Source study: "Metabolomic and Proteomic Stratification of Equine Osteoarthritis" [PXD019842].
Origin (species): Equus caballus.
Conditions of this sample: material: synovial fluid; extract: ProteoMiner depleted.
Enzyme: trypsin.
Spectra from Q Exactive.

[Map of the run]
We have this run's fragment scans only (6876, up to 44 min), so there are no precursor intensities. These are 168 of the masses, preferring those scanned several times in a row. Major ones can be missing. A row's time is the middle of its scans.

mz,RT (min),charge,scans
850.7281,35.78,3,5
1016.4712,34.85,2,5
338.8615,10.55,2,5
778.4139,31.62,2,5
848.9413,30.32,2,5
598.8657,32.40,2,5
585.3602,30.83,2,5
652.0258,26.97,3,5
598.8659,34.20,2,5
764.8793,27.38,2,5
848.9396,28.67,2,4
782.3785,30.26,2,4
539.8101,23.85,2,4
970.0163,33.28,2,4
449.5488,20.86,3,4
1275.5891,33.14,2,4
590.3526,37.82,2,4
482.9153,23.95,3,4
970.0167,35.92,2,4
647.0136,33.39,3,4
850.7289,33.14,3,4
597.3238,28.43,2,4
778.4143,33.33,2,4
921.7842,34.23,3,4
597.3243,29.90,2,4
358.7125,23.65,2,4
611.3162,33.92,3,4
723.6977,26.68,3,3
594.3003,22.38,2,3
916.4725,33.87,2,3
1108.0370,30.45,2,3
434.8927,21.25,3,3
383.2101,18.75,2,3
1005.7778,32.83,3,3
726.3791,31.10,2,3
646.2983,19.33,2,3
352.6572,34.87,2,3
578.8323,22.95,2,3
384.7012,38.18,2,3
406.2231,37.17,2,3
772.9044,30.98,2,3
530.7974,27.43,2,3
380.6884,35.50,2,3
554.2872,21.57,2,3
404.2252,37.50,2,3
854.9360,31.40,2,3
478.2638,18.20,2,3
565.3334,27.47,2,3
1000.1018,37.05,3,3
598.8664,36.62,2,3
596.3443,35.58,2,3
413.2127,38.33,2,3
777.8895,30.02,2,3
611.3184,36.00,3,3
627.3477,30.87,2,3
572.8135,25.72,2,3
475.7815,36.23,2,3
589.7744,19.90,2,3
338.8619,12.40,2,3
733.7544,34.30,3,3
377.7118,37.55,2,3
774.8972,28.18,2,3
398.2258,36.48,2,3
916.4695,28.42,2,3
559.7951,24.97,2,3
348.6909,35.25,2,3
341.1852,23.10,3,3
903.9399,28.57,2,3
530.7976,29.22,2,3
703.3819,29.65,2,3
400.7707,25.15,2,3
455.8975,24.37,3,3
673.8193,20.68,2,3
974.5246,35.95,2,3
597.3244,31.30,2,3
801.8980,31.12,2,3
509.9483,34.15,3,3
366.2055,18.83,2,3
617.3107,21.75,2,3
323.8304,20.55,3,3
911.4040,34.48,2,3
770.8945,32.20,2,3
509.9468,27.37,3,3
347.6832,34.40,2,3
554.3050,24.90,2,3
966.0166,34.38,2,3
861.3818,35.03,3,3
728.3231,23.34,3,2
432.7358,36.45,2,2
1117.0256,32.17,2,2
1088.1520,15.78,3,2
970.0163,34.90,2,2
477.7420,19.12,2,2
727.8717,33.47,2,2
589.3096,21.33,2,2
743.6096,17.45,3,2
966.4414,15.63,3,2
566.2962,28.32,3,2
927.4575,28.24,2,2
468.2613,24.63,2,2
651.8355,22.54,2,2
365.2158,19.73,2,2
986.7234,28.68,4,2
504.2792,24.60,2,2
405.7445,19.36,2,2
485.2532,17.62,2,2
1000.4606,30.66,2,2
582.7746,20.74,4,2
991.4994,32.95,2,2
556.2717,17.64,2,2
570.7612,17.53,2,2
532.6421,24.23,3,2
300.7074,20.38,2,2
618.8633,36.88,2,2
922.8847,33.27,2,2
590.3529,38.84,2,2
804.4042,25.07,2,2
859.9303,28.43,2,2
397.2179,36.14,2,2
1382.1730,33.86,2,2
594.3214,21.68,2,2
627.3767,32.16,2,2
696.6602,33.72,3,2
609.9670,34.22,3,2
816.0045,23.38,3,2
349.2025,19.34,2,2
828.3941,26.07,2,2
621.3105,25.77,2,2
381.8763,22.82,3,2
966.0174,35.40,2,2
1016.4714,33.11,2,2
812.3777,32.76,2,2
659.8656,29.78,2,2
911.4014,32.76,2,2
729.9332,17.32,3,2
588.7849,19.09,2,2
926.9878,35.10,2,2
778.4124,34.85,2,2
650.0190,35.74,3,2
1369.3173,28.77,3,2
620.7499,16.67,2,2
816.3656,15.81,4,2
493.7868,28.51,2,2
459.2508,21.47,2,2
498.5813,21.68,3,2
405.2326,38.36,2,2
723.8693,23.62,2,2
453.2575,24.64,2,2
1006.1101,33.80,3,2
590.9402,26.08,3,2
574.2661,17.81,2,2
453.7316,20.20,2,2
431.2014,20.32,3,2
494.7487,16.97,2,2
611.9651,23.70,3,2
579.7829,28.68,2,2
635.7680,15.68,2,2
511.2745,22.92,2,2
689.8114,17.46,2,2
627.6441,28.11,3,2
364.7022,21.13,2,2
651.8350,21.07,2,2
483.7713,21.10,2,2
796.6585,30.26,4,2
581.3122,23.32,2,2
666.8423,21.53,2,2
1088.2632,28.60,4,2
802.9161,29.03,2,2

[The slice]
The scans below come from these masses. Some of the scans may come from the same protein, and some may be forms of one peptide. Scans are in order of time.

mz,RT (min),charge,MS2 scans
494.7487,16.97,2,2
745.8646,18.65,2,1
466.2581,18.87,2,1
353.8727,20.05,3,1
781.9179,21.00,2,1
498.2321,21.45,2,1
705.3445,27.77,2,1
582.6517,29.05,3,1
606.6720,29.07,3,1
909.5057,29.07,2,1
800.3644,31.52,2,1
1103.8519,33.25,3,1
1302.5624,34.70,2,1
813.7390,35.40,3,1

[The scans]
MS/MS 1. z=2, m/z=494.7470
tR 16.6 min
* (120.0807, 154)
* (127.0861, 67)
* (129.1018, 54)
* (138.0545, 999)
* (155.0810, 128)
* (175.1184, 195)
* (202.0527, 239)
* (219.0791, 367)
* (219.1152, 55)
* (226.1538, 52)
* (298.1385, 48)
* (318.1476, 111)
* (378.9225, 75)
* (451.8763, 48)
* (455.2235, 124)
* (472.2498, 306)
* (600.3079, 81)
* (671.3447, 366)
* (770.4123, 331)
Suggested sequence: AM(+15.99)VAQPAER (confidence 99%)
Marked peaks:
b2-CH4SO	155.0810
y1	175.1184
b2	219.0791
int PAE	298.1385
b3	318.1476
y4-NH3	455.2235
y4	472.2498
y5	600.3079
y6	671.3447
y7	770.4123

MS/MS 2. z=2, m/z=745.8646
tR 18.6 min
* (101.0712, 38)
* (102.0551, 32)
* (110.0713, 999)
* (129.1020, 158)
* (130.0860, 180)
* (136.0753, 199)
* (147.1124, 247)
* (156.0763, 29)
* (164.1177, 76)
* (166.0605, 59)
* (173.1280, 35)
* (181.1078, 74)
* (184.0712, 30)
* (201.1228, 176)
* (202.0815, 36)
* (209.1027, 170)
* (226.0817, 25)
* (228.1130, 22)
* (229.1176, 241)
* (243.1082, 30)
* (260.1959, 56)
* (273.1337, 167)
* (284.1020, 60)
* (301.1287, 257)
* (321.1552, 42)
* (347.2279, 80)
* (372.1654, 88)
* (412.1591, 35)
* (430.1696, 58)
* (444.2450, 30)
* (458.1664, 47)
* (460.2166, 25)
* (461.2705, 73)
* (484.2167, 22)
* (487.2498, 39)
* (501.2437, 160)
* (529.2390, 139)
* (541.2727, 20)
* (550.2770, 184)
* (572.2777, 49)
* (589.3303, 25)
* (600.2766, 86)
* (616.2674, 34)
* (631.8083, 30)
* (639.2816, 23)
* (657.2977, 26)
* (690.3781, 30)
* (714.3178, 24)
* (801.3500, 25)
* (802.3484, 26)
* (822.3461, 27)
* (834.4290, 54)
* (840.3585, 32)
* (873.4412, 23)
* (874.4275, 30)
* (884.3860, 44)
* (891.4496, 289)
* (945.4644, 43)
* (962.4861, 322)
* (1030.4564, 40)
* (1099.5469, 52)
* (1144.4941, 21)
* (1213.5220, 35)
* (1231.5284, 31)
Suggested sequence: VEYHAGGSTQNSIK (confidence 99%)
Marked peaks:
Q immonium	101.0712
E immonium	102.0551
H immonium	110.0713
y1-H2O	129.1020
y1-NH3	130.0860
Y immonium	136.0753
y1	147.1124
int HA-CO	181.1078
int NS-H2O	184.0712
a2	201.1228
int NS	202.0815
int HA	209.1027
b2	229.1176
int QN	243.1082
y2	260.1959
int YH-CO	273.1337
int YH	301.1287
y3	347.2279
int YHA	372.1654
int EYH-H2O	412.1591
int EYH	430.1696
y4-NH3	444.2450
y4	461.2705
a4	501.2437
b4	529.2390
y11-H2O²⁺	541.2727
y11²⁺	550.2770
a5	572.2777
y5	589.3303
b5	600.2766
b12²⁺	616.2674
y12²⁺	631.8083
b6-H2O	639.2816
b6	657.2977
y6	690.3781
b7	714.3178
b8	801.3500
b8 isotope	802.3484
y8	834.4290
y9-H2O	873.4412
y9-NH3	874.4275
b9-H2O	884.3860
y9	891.4496
y10-NH3	945.4644
y10	962.4861
b10	1030.4564
y11	1099.5469
b11	1144.4941
b12-H2O	1213.5220
b12	1231.5284

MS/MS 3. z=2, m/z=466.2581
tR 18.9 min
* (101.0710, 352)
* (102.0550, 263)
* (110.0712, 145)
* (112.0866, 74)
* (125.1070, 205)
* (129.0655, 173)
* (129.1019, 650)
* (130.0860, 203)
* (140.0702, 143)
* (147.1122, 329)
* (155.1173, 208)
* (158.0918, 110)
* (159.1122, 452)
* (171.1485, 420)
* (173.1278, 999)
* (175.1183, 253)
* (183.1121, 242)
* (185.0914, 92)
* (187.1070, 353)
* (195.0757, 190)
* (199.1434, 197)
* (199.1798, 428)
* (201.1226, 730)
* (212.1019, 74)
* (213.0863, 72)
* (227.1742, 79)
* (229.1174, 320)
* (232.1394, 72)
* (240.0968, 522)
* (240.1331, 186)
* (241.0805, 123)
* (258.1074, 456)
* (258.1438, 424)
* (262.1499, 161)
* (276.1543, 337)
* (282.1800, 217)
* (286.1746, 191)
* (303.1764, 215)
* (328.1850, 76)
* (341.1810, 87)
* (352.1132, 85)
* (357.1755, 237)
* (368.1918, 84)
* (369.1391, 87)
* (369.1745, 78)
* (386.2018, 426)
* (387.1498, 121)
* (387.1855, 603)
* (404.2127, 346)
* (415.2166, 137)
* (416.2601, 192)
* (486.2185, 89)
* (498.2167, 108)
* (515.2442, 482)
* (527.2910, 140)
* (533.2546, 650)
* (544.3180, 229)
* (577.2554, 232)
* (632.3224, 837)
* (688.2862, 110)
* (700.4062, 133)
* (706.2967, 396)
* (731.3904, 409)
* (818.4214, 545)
Suggested sequence: LSVVEQEK (confidence 99%)
Marked peaks:
Q immonium	101.0710
E immonium	102.0550
y1-H2O	129.1019
y1-NH3	130.0860
y1	147.1122
int SV-CO	159.1122
int VV-CO	171.1485
a2	173.1278
b2-H2O	183.1121
int SV	187.1070
int VV	199.1434
b2	201.1226
int VE	229.1174
int EQ-H2O	240.0968
int EQ	258.1074
y2-H2O	258.1438
y2	276.1543
b3-H2O	282.1800
int SVV	286.1746
int VVE	328.1850
int VEQ	357.1755
int EQE-H2O	369.1391
y3-H2O	386.2018
int EQE	387.1498
y3-NH3	387.1855
y3	404.2127
int SVVE	415.2166
int VEQE	486.2185
y4-H2O	515.2442
y4	533.2546
y5	632.3224
y6	731.3904
y7	818.4214

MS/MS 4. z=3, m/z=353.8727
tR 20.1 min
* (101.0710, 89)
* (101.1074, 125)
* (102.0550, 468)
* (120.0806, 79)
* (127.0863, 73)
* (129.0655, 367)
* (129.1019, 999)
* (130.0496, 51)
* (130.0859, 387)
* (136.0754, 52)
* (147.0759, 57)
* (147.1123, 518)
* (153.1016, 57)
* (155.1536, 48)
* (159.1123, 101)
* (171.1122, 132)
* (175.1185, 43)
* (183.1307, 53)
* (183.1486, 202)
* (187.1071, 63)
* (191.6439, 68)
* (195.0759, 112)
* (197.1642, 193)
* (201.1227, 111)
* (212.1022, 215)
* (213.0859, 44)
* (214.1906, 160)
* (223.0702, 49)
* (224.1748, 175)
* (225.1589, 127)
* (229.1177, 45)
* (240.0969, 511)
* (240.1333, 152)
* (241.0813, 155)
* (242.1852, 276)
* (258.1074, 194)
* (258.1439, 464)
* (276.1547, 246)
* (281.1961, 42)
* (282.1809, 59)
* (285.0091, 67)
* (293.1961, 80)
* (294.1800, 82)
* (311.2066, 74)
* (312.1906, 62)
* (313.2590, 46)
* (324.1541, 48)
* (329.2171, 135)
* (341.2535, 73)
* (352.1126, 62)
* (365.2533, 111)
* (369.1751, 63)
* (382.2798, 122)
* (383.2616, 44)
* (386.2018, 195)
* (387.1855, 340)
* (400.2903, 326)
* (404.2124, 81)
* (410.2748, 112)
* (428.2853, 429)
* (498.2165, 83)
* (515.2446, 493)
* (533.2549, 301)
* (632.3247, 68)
Relative to scan 3, the neutral mass is about 128.09 Da heavier. Recurring here: that scan's y1, y2, y3, y4 and y5. Shifted by that mass: that scan's b2 to 329.2171 (b3 here).
Suggested sequence: KLSVVEQEK (confidence 99%)
Marked peaks:
Q immonium	101.0710
a1	101.1074
E immonium	102.0550
y1-H2O	129.1019
y1-NH3	130.0859
y1	147.1123
int SV-CO	159.1123
int SV	187.1071
int LS	201.1227
a2	214.1906
b2-H2O	224.1748
b2-NH3	225.1589
int VE	229.1177
int EQ-H2O	240.0969
b2	242.1852
int EQ	258.1074
y2-H2O	258.1439
y2	276.1547
b3-H2O	311.2066
b3-NH3	312.1906
b3	329.2171
y3-H2O	386.2018
y3-NH3	387.1855
a4	400.2903
y3	404.2124
b4-H2O	410.2748
b4	428.2853
y4-H2O	515.2446
y4	533.2549
y5	632.3247

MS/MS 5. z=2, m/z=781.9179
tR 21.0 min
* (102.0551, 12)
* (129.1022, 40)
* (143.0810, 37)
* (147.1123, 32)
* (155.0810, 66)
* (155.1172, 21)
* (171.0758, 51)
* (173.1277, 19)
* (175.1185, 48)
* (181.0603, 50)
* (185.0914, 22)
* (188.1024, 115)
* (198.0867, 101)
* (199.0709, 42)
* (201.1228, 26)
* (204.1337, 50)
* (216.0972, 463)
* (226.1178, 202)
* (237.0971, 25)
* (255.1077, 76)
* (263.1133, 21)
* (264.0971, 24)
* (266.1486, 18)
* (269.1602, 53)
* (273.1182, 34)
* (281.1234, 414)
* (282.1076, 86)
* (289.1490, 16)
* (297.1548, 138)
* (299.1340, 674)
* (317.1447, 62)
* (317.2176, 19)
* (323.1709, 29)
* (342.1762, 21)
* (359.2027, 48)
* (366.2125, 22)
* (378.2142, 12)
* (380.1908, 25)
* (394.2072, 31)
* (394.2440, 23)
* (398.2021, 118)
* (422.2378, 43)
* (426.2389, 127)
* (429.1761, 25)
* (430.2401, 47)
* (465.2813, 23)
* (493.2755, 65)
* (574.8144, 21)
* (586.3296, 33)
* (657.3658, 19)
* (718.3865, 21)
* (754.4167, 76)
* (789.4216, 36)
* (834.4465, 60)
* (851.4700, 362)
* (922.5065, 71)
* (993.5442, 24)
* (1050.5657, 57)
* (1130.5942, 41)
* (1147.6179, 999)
Suggested sequence: NTTVPGAAPPAGVAPSR (confidence 99%)
Marked peaks:
int AA	143.0810
int PG	155.0810
int TV-CO	173.1277
y1	175.1185
int PS	185.0914
a2	188.1024
b2-H2O	198.0867
b2-NH3	199.0709
int TV	201.1228
b2	216.0972
int PGA	226.1178
int APP	266.1486
a3	289.1490
int PGAA	297.1548
b3-H2O	299.1340
b3	317.1447
int PPAG	323.1709
y3-NH3	342.1762
y3	359.2027
int PGAAP	394.2072
b4-H2O	398.2021
int PPAGV	422.2378
y9²⁺	426.2389
y4	430.2401
int PPAGVA	493.2755
y6	586.3296
y7	657.3658
y8	754.4167
y9-NH3	834.4465
y9	851.4700
y10	922.5065
y11	993.5442
y12	1050.5657
y13-NH3	1130.5942
y13	1147.6179

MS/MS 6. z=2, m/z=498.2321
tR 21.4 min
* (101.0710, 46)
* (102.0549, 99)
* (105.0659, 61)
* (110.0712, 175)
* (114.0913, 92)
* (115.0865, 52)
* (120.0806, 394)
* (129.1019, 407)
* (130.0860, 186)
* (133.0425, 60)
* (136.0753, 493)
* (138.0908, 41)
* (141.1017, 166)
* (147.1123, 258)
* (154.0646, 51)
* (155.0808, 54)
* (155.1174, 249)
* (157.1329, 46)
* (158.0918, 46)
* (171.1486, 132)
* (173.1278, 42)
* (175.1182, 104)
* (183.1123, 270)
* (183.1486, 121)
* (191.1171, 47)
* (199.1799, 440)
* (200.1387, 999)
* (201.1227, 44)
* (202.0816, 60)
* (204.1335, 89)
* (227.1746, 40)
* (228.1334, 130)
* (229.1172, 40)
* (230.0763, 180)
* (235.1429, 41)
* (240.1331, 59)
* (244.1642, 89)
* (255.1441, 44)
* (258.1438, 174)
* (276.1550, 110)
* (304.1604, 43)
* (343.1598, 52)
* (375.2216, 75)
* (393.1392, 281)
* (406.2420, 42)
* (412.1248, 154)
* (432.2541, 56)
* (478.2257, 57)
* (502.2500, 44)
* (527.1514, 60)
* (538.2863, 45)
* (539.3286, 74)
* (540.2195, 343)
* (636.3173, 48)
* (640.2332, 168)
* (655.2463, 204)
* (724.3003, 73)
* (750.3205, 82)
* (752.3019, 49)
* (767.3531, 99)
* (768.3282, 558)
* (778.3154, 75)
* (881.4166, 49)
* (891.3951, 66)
Suggested sequence: NILDNC(+57.02)PK and a sodium ion in place of a proton (+21.982 Da), position not fixed by the fragments (confidence 90%)
Marked peaks:
y1-H2O	129.1019
y1-NH3	130.0860
C(cam) immonium	133.0425
y1	147.1123
a2	200.1387
b2	228.1334
y2	244.1642
b4	478.2257
y5	655.2463
a6	724.3003
y6-H2O	750.3205
b6	752.3019
y6	768.3282
y7	881.4166

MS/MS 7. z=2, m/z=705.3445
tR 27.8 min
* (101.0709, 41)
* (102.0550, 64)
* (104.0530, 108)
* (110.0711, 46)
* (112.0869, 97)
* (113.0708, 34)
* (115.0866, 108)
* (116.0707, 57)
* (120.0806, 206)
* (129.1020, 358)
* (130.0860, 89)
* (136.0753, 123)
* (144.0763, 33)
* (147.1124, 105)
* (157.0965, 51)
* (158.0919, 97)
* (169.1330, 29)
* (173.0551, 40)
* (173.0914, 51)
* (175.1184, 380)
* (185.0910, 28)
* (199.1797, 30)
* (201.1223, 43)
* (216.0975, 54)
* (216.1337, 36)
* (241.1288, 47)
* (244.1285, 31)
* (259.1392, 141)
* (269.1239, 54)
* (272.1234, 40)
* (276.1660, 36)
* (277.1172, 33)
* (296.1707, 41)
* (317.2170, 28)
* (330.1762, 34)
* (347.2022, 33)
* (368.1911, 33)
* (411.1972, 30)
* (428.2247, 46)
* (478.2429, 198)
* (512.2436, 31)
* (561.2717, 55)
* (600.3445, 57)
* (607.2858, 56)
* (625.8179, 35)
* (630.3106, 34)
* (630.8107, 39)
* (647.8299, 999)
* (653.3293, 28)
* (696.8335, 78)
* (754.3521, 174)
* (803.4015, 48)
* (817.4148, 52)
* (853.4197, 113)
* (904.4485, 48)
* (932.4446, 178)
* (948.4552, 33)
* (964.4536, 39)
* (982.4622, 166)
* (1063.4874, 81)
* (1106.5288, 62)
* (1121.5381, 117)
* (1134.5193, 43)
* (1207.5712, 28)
Suggested sequence: DGVREVFEMATR (confidence 99%)
Marked peaks:
E immonium	102.0550
M immonium	104.0530
R-NH3 immonium	112.0869
F immonium	120.0806
int GV-CO	129.1020
int GV	157.0965
y1-NH3	158.0919
b2	173.0551
int AT	173.0914
y1	175.1184
a3	244.1285
y2-NH3	259.1392
b3	272.1234
y2	276.1660
int FE	277.1172
y3-NH3	330.1762
y3	347.2022
b4-NH3	411.1972
b4	428.2247
y4	478.2429
y9-NH3²⁺	561.2717
y5	607.2858
y11²⁺	647.8299
precursor-NH3²⁺	696.8335
y6	754.3521
b7	803.4015
y7	853.4197
a8	904.4485
b8	932.4446
y8-H2O	964.4536
y8	982.4622
b9	1063.4874
a10	1106.5288
y9-NH3	1121.5381
b10	1134.5193

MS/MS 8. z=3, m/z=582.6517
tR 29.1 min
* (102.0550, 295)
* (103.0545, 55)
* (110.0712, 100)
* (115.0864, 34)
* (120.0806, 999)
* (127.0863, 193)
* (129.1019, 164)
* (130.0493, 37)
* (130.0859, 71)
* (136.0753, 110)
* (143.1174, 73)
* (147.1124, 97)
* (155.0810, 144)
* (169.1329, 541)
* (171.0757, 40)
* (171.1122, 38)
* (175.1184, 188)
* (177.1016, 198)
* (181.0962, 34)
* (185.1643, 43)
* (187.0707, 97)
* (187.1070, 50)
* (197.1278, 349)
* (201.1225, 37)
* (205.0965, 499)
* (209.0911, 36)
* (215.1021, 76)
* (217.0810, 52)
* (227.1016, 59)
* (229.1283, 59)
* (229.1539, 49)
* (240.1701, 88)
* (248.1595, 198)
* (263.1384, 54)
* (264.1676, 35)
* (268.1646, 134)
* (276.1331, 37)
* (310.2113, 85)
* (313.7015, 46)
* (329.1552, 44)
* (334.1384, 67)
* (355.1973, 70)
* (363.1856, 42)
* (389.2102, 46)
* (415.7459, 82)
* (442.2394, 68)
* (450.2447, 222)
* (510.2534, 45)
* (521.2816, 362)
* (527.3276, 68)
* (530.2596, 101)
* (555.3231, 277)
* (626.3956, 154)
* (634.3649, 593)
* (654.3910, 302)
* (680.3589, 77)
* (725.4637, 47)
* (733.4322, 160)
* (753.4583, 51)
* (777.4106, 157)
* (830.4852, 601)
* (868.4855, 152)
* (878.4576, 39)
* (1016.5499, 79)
Suggested sequence: GRDLLVVDTPGLFDTK (confidence 99%)
Marked peaks:
F immonium	120.0806
y1-H2O	129.1019
y1-NH3	130.0859
y1	147.1124
y2	248.1595
int PGL	268.1646
b3	329.1552
y3	363.1856
y7²⁺	389.2102
b4	442.2394
y4	510.2534
a5	527.3276
int PGLFD	530.2596
b5	555.3231
a6	626.3956
b6	654.3910
y6	680.3589
a7	725.4637
b7	753.4583
y7	777.4106
b8	868.4855
y8	878.4576

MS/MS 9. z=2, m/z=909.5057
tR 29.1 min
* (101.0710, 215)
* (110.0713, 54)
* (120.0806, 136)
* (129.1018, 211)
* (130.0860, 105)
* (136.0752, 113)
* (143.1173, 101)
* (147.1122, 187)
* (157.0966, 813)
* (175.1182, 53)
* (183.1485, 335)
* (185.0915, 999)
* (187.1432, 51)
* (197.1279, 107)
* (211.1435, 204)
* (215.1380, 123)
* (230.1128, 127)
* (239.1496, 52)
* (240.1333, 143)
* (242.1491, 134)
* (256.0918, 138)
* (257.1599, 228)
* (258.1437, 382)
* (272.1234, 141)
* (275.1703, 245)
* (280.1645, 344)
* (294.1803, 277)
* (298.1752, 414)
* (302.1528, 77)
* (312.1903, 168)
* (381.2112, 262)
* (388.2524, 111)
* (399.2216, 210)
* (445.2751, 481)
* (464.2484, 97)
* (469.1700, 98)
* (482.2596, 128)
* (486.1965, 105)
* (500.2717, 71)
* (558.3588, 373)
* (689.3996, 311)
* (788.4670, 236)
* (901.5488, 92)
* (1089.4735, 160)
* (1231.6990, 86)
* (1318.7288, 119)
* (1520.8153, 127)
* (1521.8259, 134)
Suggested sequence: SPITTSTTQIVMLGIQK (confidence 99%)
Marked peaks:
Q immonium	101.0710
y1-H2O	129.1018
y1-NH3	130.0860
y1	147.1122
a2	157.0966
int PI-CO	183.1485
b2	185.0915
int IT-CO	187.1432
int IT-H2O	197.1279
int PI	211.1435
int IT	215.1380
int TQ	230.1128
int QI	242.1491
y2-H2O	257.1599
y2-NH3	258.1437
y2	275.1703
b3-H2O	280.1645
int PIT-H2O	294.1803
b3	298.1752
int MLG	302.1528
int PIT	312.1903
b4-H2O	381.2112
y3	388.2524
b4	399.2216
y4	445.2751
b5-H2O	482.2596
b5	500.2717
y5	558.3588
y6	689.3996
y7	788.4670
y8	901.5488
y11	1231.6990
y12	1318.7288

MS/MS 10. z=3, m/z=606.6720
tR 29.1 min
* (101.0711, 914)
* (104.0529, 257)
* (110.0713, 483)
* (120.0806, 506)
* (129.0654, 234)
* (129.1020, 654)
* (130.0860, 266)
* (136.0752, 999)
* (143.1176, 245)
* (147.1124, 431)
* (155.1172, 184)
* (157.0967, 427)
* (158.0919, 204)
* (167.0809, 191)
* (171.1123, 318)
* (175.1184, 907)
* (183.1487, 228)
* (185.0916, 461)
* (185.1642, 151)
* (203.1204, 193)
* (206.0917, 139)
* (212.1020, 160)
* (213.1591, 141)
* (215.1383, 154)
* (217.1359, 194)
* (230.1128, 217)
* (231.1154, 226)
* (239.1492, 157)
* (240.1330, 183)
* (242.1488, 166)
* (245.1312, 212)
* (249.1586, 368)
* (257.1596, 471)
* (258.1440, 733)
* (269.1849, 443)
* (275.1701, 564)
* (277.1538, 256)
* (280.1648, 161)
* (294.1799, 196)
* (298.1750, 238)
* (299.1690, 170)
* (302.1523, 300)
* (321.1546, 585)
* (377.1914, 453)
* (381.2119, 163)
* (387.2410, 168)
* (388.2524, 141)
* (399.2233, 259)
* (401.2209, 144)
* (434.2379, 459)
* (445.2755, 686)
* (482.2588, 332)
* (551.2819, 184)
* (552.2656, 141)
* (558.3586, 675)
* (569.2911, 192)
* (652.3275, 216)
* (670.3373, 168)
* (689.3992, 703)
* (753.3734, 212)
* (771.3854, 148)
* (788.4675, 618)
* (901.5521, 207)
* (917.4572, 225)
The same neutral mass as scan 9, at another charge and at about the same time. Shared peaks include scan 9's y1, y2, y3, y4, y5, y6, y7 and y8.
Suggested sequence: SPITTSTTQIVMLGIQK (confidence 99%)
Marked peaks:
Q immonium	101.0711
M immonium	104.0529
y1-H2O	129.1020
y1-NH3	130.0860
y1	147.1124
a2	157.0967
b2-H2O	167.0809
b2	185.0916
y2-H2O	257.1596
y2-NH3	258.1440
y2	275.1701
b3-H2O	280.1648
b3	298.1750
int GIQ	299.1690
int MLG	302.1523
b4-H2O	381.2119
y3	388.2524
b4	399.2233
int VMLG	401.2209
y4	445.2755
b5-H2O	482.2588
y5	558.3586
b6-H2O	569.2911
b7-H2O	670.3373
y6	689.3992
b8-H2O	771.3854
y7	788.4675
y8	901.5521
b9	917.4572

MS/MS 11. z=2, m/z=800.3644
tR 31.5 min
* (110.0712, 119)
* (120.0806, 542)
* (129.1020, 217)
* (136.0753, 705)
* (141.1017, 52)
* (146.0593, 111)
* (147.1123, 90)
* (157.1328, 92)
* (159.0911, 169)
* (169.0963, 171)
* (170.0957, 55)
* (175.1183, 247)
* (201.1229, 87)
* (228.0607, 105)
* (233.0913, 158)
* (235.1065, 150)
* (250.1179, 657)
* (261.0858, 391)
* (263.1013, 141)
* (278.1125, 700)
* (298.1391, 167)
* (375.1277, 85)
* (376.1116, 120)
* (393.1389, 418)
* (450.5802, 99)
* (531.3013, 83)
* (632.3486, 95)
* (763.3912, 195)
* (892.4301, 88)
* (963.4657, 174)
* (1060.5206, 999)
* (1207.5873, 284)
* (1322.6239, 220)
Suggested sequence: NYDFPAEMTGLWR (confidence 99%)
Marked peaks:
F immonium	120.0806
Y immonium	136.0753
int PA-CO	141.1017
W immonium	159.0911
int PA	169.0963
y1	175.1183
int DF-CO	235.1065
a2	250.1179
b2-NH3	261.0858
int DF	263.1013
b2	278.1125
int PAE	298.1391
b3-H2O	375.1277
b3-NH3	376.1116
b3	393.1389
y4	531.3013
y5	632.3486
y6	763.3912
y7	892.4301
y8	963.4657
y9	1060.5206
y10	1207.5873
y11	1322.6239

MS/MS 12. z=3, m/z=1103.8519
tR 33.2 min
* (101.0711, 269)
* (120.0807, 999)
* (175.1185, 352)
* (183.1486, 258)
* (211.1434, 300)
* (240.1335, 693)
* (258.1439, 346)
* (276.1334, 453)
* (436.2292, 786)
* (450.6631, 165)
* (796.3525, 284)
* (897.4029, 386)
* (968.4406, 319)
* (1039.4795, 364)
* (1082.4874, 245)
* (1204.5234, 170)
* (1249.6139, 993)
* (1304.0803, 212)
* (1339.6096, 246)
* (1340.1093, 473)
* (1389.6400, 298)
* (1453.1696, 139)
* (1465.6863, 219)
Suggested sequence: GSLFQVASLQDC(+57.02)FLQQSEPLAATSTGDFNR with a sodium ion in place of a proton (+21.982 Da) (unlocalised) (confidence 40%)
Marked peaks:
Q immonium	101.0711
F immonium	120.0807
y1	175.1185
int PL-CO	183.1486
int PL	211.1434
b3-H2O	240.1335
b3	258.1439
y4²⁺	276.1334
y3	436.2292
y7	796.3525
y8	897.4029
y9	968.4406
y10	1039.4795
y19²⁺	1082.4874
y12	1249.6139
y23²⁺	1304.0803
y24²⁺	1339.6096
y24²⁺ isotope	1340.1093
y26²⁺	1453.1696

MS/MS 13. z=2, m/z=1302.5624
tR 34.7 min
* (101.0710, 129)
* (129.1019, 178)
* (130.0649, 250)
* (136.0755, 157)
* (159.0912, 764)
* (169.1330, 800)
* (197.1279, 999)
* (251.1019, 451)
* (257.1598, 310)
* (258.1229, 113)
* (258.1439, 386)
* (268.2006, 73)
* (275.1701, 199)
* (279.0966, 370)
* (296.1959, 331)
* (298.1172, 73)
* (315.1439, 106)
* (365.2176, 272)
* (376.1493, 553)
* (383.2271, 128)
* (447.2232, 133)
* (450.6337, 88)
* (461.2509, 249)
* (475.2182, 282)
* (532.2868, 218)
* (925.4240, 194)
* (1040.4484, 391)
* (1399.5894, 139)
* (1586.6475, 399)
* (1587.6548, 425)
Suggested sequence: DYPVVSIEDPFDQDDWEAWQK + a sodium ion in place of a proton (+21.982 Da) (site open) (confidence 40%)
Marked peaks:
Q immonium	101.0710
y1-H2O	129.1019
Y immonium	136.0755
W immonium	159.0912
int PV-CO	169.1330
int PV	197.1279
a2	251.1019
y2-H2O	257.1598
int AW	258.1229
y2-NH3	258.1439
y2	275.1701
b2	279.0966
int PVV	296.1959
int WQ	315.1439
b3	376.1493
int PVVS	383.2271
a4	447.2232
y3	461.2509
b4	475.2182
y4	532.2868
b8	925.4240
b9	1040.4484
b12	1399.5894

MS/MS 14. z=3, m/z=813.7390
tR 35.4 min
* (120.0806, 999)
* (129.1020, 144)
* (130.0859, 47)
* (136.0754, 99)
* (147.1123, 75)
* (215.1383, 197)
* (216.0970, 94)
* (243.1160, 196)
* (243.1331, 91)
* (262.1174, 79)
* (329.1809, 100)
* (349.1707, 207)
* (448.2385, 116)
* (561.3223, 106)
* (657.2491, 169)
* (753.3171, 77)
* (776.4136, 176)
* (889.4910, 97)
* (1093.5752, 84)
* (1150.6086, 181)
Suggested sequence: EIVDTNGAGDAFVGGFLSQLVSDK (confidence 90%)
Marked peaks:
F immonium	120.0806
y1-H2O	129.1020
y1-NH3	130.0859
y1	147.1123
a2	215.1383
int TN	216.0970
b2	243.1331
int GGF	262.1174
int LSQ	329.1809
y3	349.1707
y4	448.2385
y5	561.3223
y7	776.4136
y8	889.4910
y10	1093.5752
y11	1150.6086

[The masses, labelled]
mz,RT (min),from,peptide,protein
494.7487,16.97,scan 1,AM(+15.99)VAQPAER,NIBAN1
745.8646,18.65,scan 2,VEYHAGGSTQNSIK,ADK
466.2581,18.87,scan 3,LSVVEQEK,ENO1
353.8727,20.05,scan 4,KLSVVEQEK,ENO1
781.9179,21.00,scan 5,NTTVPGAAPPAGVAPSR,MAP4
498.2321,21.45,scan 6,NILDNC(+57.02)PK with a sodium ion in place of a proton (+21.982 Da) (unlocalised),THBS4
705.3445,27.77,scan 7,DGVREVFEMATR,RHOA
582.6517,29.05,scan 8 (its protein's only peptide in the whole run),GRDLLVVDTPGLFDTK,AIG1-type G domain-containing protein (A0A3Q2GW83) (rests on one peptide)
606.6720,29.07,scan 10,SPITTSTTQIVMLGIQK,FUCA1
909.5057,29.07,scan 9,SPITTSTTQIVMLGIQK,FUCA1
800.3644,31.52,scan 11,NYDFPAEMTGLWR,CLIC5
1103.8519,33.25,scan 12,"GSLFQVASLQDC(+57.02)FLQQSEPLAATSTGDFNR, carrying a sodium ion in place of a proton (+21.982 Da) at an undetermined site (only a guess)","THBS4, if the peptide is right"
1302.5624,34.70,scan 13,"DYPVVSIEDPFDQDDWEAWQK, carrying a sodium ion in place of a proton (+21.982 Da) at an undetermined site (only a guess)","ENO1, if the peptide is right"
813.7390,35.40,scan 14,EIVDTNGAGDAFVGGFLSQLVSDK,ADK

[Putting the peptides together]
- Scans 2 and 14: 2 peptides of Adenosine kinase (ADK, A0A9L0RCJ9). These scans cover residues 58-71 and 326-349 of its 380 residues.
- Scans 3 and 4: 2 peptides of phosphopyruvate hydratase (ENO1, A0A3Q2IEM4). These scans cover residues 204-212 of its 557 residues. Scan 13 may belong here too.